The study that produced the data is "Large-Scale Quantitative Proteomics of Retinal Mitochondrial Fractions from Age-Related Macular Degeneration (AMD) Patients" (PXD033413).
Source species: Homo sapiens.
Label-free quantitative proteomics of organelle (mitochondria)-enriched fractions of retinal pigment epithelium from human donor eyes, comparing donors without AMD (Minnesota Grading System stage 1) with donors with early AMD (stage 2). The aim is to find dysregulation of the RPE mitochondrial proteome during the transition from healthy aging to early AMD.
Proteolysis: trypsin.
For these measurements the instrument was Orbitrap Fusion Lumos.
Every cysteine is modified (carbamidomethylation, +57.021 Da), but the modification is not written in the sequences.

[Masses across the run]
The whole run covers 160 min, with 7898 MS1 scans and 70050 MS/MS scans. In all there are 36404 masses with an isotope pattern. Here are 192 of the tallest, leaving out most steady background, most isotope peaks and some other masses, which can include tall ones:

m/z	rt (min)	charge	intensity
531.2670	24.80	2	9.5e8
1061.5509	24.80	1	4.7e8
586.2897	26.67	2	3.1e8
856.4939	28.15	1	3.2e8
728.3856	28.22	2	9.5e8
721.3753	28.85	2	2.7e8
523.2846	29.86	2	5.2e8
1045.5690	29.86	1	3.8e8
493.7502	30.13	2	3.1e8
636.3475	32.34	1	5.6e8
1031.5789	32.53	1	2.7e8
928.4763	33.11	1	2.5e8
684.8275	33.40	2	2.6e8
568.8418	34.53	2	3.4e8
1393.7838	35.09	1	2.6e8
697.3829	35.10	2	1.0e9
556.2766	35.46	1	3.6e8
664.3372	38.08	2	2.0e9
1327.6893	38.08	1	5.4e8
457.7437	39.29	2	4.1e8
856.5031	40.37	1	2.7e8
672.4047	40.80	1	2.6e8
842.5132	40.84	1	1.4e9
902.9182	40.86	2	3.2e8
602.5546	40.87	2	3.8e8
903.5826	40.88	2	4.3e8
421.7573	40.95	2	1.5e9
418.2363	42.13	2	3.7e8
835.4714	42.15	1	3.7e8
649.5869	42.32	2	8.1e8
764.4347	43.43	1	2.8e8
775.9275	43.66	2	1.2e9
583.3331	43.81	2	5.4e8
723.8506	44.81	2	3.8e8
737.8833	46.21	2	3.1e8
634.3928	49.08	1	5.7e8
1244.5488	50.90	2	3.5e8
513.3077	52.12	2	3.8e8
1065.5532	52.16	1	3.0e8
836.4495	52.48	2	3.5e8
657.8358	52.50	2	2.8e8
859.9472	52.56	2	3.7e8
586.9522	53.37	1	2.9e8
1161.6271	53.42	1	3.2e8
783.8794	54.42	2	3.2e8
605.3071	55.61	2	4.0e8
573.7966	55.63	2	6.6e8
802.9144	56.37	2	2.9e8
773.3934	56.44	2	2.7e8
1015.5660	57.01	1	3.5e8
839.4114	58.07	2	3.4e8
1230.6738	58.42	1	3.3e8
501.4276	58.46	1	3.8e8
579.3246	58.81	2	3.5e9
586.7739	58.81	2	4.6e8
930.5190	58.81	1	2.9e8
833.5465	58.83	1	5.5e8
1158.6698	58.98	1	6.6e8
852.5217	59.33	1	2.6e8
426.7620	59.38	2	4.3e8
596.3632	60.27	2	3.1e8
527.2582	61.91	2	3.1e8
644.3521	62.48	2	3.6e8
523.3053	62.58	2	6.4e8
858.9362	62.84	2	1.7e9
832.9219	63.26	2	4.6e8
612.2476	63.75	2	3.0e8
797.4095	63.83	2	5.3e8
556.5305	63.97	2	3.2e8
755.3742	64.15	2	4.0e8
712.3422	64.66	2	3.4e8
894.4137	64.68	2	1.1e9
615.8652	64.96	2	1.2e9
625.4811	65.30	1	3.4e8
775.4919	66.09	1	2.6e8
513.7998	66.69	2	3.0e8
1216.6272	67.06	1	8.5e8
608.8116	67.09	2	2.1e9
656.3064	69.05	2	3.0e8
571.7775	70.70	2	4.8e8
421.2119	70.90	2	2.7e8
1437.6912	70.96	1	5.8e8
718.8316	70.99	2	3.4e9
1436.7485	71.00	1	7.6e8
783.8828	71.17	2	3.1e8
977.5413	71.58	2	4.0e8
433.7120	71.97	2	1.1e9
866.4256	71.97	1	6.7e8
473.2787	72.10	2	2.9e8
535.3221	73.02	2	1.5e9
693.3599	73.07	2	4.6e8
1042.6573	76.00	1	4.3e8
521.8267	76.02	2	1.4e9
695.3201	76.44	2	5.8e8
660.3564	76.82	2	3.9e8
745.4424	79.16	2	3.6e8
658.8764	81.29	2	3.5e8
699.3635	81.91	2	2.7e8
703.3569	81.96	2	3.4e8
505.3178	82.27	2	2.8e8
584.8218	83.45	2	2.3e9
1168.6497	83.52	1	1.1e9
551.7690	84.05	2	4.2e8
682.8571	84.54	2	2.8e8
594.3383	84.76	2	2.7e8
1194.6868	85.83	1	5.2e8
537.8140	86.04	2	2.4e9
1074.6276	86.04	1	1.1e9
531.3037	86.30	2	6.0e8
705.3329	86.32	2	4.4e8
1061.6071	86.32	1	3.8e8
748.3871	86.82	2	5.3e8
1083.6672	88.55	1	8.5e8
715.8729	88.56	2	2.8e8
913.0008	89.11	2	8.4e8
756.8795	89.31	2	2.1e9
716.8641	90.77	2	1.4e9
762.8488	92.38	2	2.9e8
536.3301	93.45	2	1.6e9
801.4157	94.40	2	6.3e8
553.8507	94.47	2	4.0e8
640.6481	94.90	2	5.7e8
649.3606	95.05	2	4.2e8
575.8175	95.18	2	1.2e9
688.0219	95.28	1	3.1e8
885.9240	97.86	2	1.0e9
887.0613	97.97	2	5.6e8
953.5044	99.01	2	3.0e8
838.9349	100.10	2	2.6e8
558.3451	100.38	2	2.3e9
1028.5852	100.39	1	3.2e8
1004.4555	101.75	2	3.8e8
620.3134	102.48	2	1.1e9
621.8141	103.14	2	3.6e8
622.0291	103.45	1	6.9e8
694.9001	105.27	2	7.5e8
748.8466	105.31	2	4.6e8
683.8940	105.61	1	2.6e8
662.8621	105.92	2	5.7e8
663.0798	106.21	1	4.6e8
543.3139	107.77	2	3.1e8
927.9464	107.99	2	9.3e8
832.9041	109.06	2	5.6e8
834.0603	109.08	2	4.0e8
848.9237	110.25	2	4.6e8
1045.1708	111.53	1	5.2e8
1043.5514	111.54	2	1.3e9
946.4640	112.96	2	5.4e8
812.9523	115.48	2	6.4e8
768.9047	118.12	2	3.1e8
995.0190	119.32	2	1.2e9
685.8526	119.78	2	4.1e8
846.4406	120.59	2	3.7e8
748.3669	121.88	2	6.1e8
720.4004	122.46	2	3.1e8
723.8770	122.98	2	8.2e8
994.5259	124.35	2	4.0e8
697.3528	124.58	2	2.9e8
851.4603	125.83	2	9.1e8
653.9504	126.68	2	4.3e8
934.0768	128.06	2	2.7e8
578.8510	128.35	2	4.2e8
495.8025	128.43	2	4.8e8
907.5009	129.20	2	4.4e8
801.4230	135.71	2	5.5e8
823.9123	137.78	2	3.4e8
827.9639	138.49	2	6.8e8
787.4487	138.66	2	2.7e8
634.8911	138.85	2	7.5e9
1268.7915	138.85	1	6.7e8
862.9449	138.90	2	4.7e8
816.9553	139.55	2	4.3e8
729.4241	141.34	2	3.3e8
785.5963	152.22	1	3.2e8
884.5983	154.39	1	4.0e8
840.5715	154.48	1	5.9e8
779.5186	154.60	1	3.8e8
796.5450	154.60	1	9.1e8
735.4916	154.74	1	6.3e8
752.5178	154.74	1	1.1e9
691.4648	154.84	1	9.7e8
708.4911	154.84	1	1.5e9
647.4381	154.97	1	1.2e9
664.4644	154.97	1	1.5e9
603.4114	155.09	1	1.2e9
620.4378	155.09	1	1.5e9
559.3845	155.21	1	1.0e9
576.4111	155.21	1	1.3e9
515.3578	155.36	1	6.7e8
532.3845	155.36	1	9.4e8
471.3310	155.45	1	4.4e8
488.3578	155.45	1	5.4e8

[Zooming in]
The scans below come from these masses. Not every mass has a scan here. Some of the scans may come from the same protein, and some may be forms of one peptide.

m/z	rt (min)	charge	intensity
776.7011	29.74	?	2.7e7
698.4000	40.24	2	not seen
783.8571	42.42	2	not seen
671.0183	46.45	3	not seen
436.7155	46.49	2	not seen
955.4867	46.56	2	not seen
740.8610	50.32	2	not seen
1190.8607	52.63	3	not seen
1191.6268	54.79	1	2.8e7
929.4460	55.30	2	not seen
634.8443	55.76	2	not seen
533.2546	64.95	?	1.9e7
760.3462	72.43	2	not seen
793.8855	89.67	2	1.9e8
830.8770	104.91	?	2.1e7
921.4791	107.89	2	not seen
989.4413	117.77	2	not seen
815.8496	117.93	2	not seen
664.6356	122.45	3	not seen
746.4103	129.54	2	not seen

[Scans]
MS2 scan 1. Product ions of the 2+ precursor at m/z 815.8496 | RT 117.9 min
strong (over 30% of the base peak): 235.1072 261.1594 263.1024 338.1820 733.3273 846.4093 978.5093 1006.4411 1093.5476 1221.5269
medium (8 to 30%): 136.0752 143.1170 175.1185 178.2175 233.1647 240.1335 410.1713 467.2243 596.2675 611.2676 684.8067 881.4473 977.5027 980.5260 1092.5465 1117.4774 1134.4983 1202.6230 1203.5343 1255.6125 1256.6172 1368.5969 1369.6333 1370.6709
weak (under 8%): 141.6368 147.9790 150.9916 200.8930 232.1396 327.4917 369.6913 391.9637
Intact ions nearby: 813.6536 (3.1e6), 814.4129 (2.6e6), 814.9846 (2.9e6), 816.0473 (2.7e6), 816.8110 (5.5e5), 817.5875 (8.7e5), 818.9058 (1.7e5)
Hits:
  DFFSQCLHEEYR (confidence 0.99)
Source protein: Very-long-chain 3-oxoacyl-CoA reductase (HSD17B12, Q53GQ0)
Annotation: imm. Y (136.08), y1 (175.12), a2 (235.11), b2 (263.10), y2 (338.18), b3 (410.17), y3 (467.22), y4 (596.27), y9(2+) (611.27), y10(2+) (684.81), y5 (733.33), y6 (846.41), y7 (1006.44), y8-NH3 (1117.48), y8 (1134.50), y9 (1221.53), y10 (1368.60)

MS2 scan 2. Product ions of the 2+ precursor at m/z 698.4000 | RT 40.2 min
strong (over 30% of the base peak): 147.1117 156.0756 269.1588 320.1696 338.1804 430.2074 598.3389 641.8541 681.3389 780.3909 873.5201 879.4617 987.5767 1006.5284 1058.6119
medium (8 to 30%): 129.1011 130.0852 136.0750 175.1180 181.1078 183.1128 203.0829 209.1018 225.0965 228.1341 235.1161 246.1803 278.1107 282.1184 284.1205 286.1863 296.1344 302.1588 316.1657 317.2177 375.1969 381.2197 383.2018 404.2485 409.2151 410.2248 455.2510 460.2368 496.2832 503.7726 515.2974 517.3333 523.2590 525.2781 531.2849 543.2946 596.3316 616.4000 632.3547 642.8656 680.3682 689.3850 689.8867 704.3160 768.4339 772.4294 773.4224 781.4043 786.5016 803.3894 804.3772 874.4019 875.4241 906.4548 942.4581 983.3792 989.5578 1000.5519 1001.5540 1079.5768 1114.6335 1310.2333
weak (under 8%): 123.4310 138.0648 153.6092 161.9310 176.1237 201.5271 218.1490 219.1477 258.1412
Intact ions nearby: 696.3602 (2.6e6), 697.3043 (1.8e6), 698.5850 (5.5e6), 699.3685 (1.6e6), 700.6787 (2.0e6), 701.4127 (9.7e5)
Hits:
  LSHANSAVVLSAVK (confidence 0.99)
Source protein: AP-1 complex subunit beta-1 (AP1B1, Q10567) (or a close relative)
Annotation: y1-H2O (129.10), y1-NH3 (130.09), y1 (147.11), HA-CO internal (181.11), b2-H2O (183.11), HA internal (209.10), SH internal (225.10), y2 (246.18), SAV internal (258.14), SHA internal (296.13), y3 (317.22), b3-H2O (320.17), b3 (338.18), a4 (381.22), y4 (404.25), b4 (409.22), y5 (517.33), b5 (523.26), b11-H2O(2+) (531.28), y12(2+) (598.34), y6 (616.40), y13(2+) (641.85), precursor-H2O(2+) (689.39), precursor-NH3(2+) (689.89), b8 (780.39), y8 (786.50), b9 (879.46), y10 (987.58), y11 (1058.61), b11 (1079.58)
Probably mixed in: LRGIEQAVQSHAVAEEEAR (3+), giving y1 (175.12), y3 (375.20), y6 (704.32), b7 (768.43), y7 (803.39)

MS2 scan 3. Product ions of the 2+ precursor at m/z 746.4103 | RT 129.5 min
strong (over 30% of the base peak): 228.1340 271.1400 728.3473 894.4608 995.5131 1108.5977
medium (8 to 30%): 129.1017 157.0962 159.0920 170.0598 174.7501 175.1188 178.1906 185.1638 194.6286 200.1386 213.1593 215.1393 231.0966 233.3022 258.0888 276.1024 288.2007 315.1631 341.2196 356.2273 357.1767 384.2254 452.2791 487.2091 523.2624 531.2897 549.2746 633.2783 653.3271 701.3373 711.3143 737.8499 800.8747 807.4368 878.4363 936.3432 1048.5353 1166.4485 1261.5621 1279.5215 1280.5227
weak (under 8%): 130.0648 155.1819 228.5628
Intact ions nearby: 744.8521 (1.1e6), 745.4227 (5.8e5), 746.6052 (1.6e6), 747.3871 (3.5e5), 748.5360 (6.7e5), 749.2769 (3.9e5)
Hits:
  GVNILTSYINELR (confidence 0.99)
Source protein: Spatacsin (SPG11, Q96JI7)
Annotation: a2 (129.10), b2 (157.10), y1 (175.12), b3 (271.14), y2 (288.20), NIL internal (341.22), a4 (356.23), INE internal (357.18), b4 (384.23), y4 (531.29), y6 (807.44), y7 (894.46), y8 (995.51), y9 (1108.60)

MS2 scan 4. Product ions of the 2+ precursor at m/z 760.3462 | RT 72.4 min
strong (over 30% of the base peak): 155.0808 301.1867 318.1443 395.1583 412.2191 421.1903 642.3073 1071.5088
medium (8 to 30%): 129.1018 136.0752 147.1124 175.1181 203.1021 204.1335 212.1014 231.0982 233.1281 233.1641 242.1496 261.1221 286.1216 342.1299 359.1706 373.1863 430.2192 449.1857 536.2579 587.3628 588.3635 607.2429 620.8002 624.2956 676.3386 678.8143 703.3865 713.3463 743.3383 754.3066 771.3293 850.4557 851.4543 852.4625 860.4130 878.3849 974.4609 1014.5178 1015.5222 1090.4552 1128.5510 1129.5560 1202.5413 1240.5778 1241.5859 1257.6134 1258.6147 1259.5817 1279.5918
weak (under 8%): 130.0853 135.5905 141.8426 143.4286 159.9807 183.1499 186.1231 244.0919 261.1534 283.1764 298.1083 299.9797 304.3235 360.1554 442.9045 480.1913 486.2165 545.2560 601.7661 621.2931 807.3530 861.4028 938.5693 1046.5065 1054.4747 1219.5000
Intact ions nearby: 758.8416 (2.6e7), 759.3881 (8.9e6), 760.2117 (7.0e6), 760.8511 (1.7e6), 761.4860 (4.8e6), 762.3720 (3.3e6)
Hits:
  YPGMPNFAPDEPGK (confidence 0.99)
Source protein: Serum paraoxonase/lactonase 3 (PON3, Q15166)
Annotation: y1-H2O (129.10), y1-NH3 (130.09), imm. Y (136.08), y1 (147.11), PG internal (155.08), y2-H2O (186.12), y2 (204.13), PN internal (212.10), a2 (233.13), b2 (261.12), y3-H2O (283.18), PGM internal (286.12), y3 (301.19), b3 (318.14), PDE internal (342.13), PNF internal (359.17), y4-H2O (412.22), a4 (421.19), b4 (449.19), y10(2+) (536.26), y5 (545.26), y6-H2O (624.30), y6 (642.31), y13(2+) (678.81), y7 (713.35), b7 (807.35), y8 (860.41), b8 (878.38), y9 (974.46), y10-NH3 (1054.47), y10 (1071.51), b10 (1090.46), y11 (1202.54), b11 (1219.50), y12 (1259.58)

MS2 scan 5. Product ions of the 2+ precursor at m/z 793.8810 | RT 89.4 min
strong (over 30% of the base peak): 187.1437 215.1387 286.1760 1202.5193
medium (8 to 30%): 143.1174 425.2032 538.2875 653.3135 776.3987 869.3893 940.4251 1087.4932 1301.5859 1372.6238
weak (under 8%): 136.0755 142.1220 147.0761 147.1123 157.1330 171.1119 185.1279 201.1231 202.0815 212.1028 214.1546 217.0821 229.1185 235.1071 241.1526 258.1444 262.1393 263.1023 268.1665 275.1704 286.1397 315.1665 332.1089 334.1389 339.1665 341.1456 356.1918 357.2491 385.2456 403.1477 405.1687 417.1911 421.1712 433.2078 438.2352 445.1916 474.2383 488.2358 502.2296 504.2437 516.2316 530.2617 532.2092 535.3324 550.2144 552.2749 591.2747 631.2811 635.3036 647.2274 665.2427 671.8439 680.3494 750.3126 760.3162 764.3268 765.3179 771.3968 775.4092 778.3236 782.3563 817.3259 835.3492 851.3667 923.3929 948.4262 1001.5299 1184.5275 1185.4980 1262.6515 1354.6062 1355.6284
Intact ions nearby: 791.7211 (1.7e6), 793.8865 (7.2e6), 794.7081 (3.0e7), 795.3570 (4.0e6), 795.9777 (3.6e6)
Hits:
  TIAVDFASEDIYDK (confidence 0.99)
Source protein: Very-long-chain 3-oxoacyl-CoA reductase (HSD17B12, Q53GQ0)
Annotation: imm. Y (136.08), AV-CO internal (143.12), y1 (147.11), IA-CO internal (157.13), AV internal (171.11), IA internal (185.13), a2 (187.14), DI-CO internal (201.12), b2 (215.14), SE internal (217.08), DI internal (229.12), DF-CO internal (235.11), y2 (262.14), DF internal (263.10), b3-H2O (268.17), AVD internal (286.14), b3 (286.18), SED internal (332.11), DFA internal (334.14), a4 (357.25), b4 (385.25), ASED internal (403.15), DFAS internal (421.17), y3 (425.20), AVDF internal (433.21), SEDI internal (445.19), y4 (538.29), y5-H2O (635.30), y5 (653.31), y6 (782.36), y7 (869.39), y8-NH3 (923.39), y8 (940.43), y9 (1087.49), y10-NH3 (1185.50), y10 (1202.52), y11 (1301.59), y12-H2O (1354.61), y12 (1372.62)

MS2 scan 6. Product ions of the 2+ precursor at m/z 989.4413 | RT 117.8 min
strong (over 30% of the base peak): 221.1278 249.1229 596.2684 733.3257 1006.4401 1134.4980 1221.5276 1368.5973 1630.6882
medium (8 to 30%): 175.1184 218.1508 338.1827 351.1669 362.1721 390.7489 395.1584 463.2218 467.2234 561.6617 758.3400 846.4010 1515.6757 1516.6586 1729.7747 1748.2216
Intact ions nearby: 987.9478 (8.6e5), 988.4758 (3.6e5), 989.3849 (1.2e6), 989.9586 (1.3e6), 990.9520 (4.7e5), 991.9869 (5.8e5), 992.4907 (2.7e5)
Relative to scan 1, this peptide measures about 347.18 Da heavier. The peaks in common include that scan's y3, y4, y5, y6, y7, y8, y9 and y10.
Hits:
  TFVDFFSQCLHEEYR (confidence 0.99)
Source protein: Very-long-chain 3-oxoacyl-CoA reductase (HSD17B12, Q53GQ0)
Annotation: y1 (175.12), a2 (221.13), b2 (249.12), y2 (338.18), FVD internal (362.17), b4 (463.22), y3 (467.22), y4 (596.27), y5 (733.33), y11(2+) (758.34), y6 (846.40), y7 (1006.44), y8 (1134.50), y9 (1221.53), y10 (1368.60), y11 (1515.68), y12 (1630.69), y13 (1729.77)

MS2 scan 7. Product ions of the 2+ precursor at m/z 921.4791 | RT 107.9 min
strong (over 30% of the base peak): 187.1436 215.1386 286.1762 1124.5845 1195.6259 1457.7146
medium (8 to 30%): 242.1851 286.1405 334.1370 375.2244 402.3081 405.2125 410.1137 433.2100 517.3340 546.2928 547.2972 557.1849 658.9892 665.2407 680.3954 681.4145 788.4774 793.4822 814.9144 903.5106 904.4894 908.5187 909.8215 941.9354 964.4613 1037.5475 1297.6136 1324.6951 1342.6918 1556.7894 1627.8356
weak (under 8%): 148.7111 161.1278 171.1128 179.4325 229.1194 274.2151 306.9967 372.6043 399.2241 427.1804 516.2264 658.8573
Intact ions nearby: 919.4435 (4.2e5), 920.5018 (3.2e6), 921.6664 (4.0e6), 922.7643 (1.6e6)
Hits: unidentified

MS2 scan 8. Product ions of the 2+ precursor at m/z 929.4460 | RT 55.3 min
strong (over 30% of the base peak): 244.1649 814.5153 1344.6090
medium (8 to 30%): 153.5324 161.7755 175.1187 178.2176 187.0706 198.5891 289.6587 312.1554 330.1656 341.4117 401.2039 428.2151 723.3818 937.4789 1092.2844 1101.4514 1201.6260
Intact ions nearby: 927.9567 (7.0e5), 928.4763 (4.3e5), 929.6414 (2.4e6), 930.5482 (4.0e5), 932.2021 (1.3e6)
Hits:
  LTDAIDEYDVHENVPK (confidence 0.90)
Source protein: Spatacsin (SPG11, Q96JI7)
Annotation: y2 (244.16), b3-H2O (312.16), b3 (330.17), b4 (401.20), y6 (723.38), y8 (937.48), y11 (1344.61)

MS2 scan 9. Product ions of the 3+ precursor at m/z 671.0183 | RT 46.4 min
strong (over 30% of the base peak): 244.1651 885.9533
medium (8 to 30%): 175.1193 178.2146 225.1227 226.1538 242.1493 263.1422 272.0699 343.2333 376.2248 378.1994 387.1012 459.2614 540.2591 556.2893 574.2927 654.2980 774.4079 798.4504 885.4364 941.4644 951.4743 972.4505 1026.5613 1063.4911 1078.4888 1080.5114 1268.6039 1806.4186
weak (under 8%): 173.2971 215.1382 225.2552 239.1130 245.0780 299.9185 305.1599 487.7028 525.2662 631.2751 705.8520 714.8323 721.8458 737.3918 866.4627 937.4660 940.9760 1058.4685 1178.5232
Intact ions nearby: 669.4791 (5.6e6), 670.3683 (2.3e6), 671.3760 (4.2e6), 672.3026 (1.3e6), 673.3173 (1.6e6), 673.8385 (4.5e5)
Hits:
  IQSNDGKELDINNQVVPK (confidence 0.90)
Source protein: Protein GOLM2 (GOLM2, Q6P4E1)
Annotation: b2-NH3 (225.12), y2-H2O (226.15), b2 (242.15), y2 (244.17), y3 (343.23), y7 (798.45), y17-NH3(2+) (940.98), y9 (1026.56)

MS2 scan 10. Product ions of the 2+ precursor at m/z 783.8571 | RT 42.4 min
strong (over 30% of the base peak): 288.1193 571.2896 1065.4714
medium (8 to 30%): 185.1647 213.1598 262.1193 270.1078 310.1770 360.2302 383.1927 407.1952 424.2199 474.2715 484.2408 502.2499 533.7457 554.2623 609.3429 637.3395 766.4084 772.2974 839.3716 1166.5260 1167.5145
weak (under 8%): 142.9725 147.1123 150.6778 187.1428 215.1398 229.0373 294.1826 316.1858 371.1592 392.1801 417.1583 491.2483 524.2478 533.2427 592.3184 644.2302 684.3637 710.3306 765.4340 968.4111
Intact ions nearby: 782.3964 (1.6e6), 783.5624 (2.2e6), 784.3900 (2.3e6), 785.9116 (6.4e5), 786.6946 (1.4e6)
Hits:
  ADTLTPEECQQFK (confidence 0.99)
Source protein: Septin-7 (SEPTIN7, Q16181)
Annotation: y1 (147.11), TL-CO internal (187.14), TL internal (215.14), b3-H2O (270.11), b3 (288.12), y2 (294.18), TLT internal (316.19), b4-H2O (383.19), CQQ internal (417.16), b5-H2O (484.24), b5 (502.25), y8(2+) (533.24), y8(2+) M+1 (533.75), y5 (710.33), PEECQQ internal (772.30), y6 (839.37), y7 (968.41), y8 (1065.47), y9 (1166.53)

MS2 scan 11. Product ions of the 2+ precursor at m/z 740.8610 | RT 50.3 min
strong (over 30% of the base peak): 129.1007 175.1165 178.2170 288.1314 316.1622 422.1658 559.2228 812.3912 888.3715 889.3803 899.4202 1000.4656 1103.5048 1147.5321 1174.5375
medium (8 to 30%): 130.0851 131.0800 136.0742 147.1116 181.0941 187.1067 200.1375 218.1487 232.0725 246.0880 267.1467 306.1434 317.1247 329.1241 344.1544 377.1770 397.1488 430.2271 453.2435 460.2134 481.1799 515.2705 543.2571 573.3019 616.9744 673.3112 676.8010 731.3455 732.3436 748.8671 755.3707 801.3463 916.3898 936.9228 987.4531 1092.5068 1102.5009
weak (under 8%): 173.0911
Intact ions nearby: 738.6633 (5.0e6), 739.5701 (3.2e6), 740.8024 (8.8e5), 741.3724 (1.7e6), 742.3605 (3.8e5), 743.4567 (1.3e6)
Hits:
  VSFFTSGSENLHR (confidence 0.99)
Source protein: 2-oxoglutarate and iron-dependent oxygenase domain-containing protein 3 (OGFOD3, Q6PK18)
Annotation: y1 (175.12), b2 (187.11), b3-H2O (316.16), precursor-NH3(2+) (732.34), y6 (755.37), y7 (812.39), y8 (899.42), y9 (1000.47), y10 (1147.53)
Probably mixed in: GTFATLSELHCDK (2+), giving y1 (147.11), b3 (306.14), b4 (377.18), y3 (422.17), y4 (559.22), y6 (801.35), y7 (888.37), y9 (1102.50)

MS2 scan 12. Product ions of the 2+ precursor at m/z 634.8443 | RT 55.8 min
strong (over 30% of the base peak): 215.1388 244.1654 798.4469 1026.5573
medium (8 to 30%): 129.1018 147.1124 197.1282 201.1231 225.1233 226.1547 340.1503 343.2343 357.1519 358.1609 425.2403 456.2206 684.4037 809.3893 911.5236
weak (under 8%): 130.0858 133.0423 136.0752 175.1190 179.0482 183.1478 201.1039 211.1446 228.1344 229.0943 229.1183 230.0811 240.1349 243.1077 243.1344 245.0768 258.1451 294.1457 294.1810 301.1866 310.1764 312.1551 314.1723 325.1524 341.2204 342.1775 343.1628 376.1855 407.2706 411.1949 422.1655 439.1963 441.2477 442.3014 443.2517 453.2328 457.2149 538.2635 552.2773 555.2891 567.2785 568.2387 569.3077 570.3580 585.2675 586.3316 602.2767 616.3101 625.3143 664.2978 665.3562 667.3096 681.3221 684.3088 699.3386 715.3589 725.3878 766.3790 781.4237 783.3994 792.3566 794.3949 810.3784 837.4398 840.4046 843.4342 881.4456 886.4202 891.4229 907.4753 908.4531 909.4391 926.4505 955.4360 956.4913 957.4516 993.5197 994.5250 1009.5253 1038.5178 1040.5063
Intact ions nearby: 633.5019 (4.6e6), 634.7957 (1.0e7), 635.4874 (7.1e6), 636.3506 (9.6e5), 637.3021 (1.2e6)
Against scan 9, the neutral mass is about 742.36 Da lighter. Shared peaks include that scan's y2, y3, y7 and y9.
Hits:
  ELDINNQVVPK (confidence 0.99)
Source protein: Protein GOLM2 (GOLM2, Q6P4E1)
Annotation: y1-H2O (129.10), y1-NH3 (130.09), y1 (147.11), VP internal (197.13), LD-CO internal (201.12), a2 (215.14), b2-H2O (225.12), y2-H2O (226.15), IN internal (228.13), NN internal (229.09), LD internal (229.12), NQ internal (243.11), b2 (243.13), y2 (244.17), b3-H2O (340.15), INN internal (342.18), DIN internal (343.16), y3 (343.23), NNQ internal (357.15), b3 (358.16), NQVV internal (441.25), y4 (442.30), b4-H2O (453.23), NNQV internal (456.22), b5-H2O (567.28), y5 (570.36), b6-H2O (681.32), y6 (684.40), b6 (699.34), y7-NH3 (781.42), y7 (798.45), b8-H2O (908.45), b8-NH3 (909.44), y8 (911.52), b8 (926.45), y9-NH3 (1009.53), y9 (1026.56)

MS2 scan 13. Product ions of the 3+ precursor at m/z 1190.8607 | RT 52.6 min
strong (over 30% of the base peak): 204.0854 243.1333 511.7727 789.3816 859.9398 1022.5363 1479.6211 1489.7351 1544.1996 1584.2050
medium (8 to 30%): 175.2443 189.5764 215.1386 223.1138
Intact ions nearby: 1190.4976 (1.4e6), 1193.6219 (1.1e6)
Hits:
  ELLQESQEEEEEEEEEMPSKDPSPEPPSRR with an M+1 precursor (confidence 0.60)
Source protein: Prolyl 3-hydroxylase 3 (P3H3, Q8IVL6), if the peptide is right
Annotation: a2 (215.14), b2 (243.13), y9(2+) (511.77), y9 (1022.54), b25(2+) (1479.62)

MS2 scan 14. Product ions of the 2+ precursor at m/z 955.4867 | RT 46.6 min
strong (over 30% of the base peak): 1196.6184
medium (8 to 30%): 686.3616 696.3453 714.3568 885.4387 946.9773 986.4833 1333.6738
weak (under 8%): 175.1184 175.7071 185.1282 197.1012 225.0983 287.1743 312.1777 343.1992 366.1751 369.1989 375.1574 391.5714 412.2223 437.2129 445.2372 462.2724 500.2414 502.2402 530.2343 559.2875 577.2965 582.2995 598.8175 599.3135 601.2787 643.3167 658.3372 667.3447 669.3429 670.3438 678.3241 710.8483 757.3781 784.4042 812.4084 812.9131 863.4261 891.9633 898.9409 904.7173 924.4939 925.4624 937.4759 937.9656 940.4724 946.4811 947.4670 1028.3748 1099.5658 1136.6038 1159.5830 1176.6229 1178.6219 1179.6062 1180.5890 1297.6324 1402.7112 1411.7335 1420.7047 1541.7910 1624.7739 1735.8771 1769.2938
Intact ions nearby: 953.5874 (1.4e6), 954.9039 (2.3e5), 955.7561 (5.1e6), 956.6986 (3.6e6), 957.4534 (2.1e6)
Hits:
  LATGFSHPLTQSAVMGHR (confidence 0.99)
Source protein: Cytochrome b-245 chaperone 1 (CYBC1, Q9BQA9)
Annotation: y1 (175.12), b2 (185.13), SH-CO internal (197.10), SH internal (225.10), y2 (312.18), b4 (343.20), y3 (369.20), y4 (500.24), b6-H2O (559.29), b6 (577.30), y11(2+) (598.82), y5 (599.31), y12-H2O(2+) (658.34), y12(2+) (667.34), y6 (670.34), a7 (686.36), b7-H2O (696.35), y13(2+) (710.85), b7 (714.36), y7 (757.38), y14(2+) (784.40), y15(2+) (812.91), y16(2+) (863.43), y8 (885.44), y17(2+) (898.94), b9 (924.49), precursor-H2O(2+) (946.48), precursor-NH3(2+) (946.98), y9 (986.48), y10 (1099.57), y11-H2O (1178.62), y11-NH3 (1179.61), y11 (1196.62), y12 (1333.67), y13-H2O (1402.71), y13 (1420.70), b15 (1541.79), y15 (1624.77), b17 (1735.88)

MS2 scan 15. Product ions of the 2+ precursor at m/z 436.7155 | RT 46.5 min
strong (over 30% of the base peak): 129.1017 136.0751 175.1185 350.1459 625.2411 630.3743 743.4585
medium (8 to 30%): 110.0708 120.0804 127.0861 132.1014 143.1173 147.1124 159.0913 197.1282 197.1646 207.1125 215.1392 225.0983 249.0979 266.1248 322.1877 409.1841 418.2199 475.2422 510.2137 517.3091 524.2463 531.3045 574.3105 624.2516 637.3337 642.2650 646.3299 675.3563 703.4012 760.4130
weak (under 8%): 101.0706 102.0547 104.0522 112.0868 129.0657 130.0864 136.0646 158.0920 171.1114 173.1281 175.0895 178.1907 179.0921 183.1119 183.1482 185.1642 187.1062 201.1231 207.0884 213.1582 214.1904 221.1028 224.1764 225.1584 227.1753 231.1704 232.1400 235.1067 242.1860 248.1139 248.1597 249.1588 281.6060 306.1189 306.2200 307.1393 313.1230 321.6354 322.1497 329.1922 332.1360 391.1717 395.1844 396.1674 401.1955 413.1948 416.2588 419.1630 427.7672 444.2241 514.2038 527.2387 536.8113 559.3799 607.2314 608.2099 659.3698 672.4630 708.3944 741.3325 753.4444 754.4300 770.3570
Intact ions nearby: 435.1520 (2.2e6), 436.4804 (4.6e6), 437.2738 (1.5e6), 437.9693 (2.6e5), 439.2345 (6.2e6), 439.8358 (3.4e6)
Hits:
  QHFNDVL (confidence 0.98)
Source protein: Protein GOLM2 (GOLM2, Q6P4E1)
Annotation: a1 (101.07), imm. H (110.07), imm. F (120.08), y1 (132.10), y2-H2O (213.16), y2 (231.17), b2-H2O (248.11), b2-NH3 (249.10), b2 (266.12), b5-NH3(2+) (313.12), b5(2+) (321.64), b3-H2O (395.18), b3-NH3 (396.17), b3 (413.19), b4-NH3 (510.21), HFND internal (514.20), b4 (527.24), b5-H2O (624.25), b5-NH3 (625.24), b5 (642.27), b6 (741.33)
Probably mixed in: KIVLWGR (2+), giving y1 (175.12), y2 (232.14), b2 (242.19), y3 (418.22), y4 (531.30), y5 (630.37), y6 (743.46)

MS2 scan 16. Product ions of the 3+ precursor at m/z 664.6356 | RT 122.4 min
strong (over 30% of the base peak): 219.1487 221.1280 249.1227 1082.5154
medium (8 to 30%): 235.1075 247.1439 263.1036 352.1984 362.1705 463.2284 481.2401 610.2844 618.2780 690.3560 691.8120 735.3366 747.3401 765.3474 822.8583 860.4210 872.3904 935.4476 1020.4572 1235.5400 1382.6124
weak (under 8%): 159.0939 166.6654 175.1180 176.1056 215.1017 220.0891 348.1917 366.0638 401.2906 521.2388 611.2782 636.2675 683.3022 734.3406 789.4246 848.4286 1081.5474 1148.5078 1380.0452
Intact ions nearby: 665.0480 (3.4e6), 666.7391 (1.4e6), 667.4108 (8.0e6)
Relative to scan 6, this peptide measures about 14.02 Da heavier. The peaks in common include scan 6's b2 and y1. Moved by the same mass: scan 6's y3 to 481.24, y5 to 747.34, y6 to 860.42, y7 to 1020.46, y8 to 1148.51.
Hits:
  TFVDFFSQCLHEE[Methyl]YR (confidence 0.60)
  TFVDFFSQCLHEEYR[Methyl] (confidence 0.20)
These differ only in where the modification sits.
Source protein: Very-long-chain 3-oxoacyl-CoA reductase (HSD17B12, Q53GQ0), if the peptide is right
Annotation (first sequence): y1 (175.12), VD internal (215.10), FV-CO internal (219.15), a2 (221.13), FS internal (235.11), FV internal (247.14), b2 (249.12), DF internal (263.10), b3 (348.19), FVD internal (362.17), y3-H2O (463.23), y3 (481.24), b5 (610.28), y9(2+) (618.28), b11-NH3(2+) (683.30), b11(2+) (691.81), y5 (747.34), y11(2+) (765.35), y12(2+) (822.86), y6 (860.42), y13(2+) (872.39), y7 (1020.46), y8 (1148.51), y9 (1235.54), b11 (1382.61)

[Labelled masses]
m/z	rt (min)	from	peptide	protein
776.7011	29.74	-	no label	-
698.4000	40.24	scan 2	LSHANSAVVLSAVK	AP1B1 (or a close relative)
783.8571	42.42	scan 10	ADTLTPEECQQFK	SEPTIN7
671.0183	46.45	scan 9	IQSNDGKELDINNQVVPK	GOLM2
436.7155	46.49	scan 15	QHFNDVL	GOLM2
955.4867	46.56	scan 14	LATGFSHPLTQSAVMGHR	CYBC1
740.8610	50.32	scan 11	VSFFTSGSENLHR	OGFOD3
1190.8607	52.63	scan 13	ELLQESQEEEEEEEEEMPSKDPSPEPPSRR with an M+1 precursor (uncertain)	P3H3, if the peptide is right
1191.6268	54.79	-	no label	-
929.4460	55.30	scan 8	LTDAIDEYDVHENVPK	SPG11
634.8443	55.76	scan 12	ELDINNQVVPK	GOLM2
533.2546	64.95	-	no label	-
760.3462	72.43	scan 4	YPGMPNFAPDEPGK	PON3
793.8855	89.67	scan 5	TIAVDFASEDIYDK	HSD17B12
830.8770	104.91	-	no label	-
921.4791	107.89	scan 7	no label	-
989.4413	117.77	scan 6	TFVDFFSQCLHEEYR	HSD17B12
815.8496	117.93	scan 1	DFFSQCLHEEYR	HSD17B12
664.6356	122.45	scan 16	TFVDFFSQCLHEE[Methyl]YR (uncertain)	HSD17B12, if the peptide is right
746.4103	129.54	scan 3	GVNILTSYINELR	SPG11

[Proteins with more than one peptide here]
- Scans 1, 5 and 6: 3 peptides of Very-long-chain 3-oxoacyl-CoA reductase (HSD17B12, Q53GQ0). These scans cover residues 104-117 and 207-221 of its 312 residues. Scan 16 may belong here too.
- Scans 3 and 8: 2 peptides of Spatacsin (SPG11, Q96JI7). These scans cover residues 639-651 and 661-676 of its 2443 residues.
- Scans 9, 12 and 15: 3 peptides of Protein GOLM2 (GOLM2, Q6P4E1). These scans cover residues 198-215 and 430-436 of its 436 residues.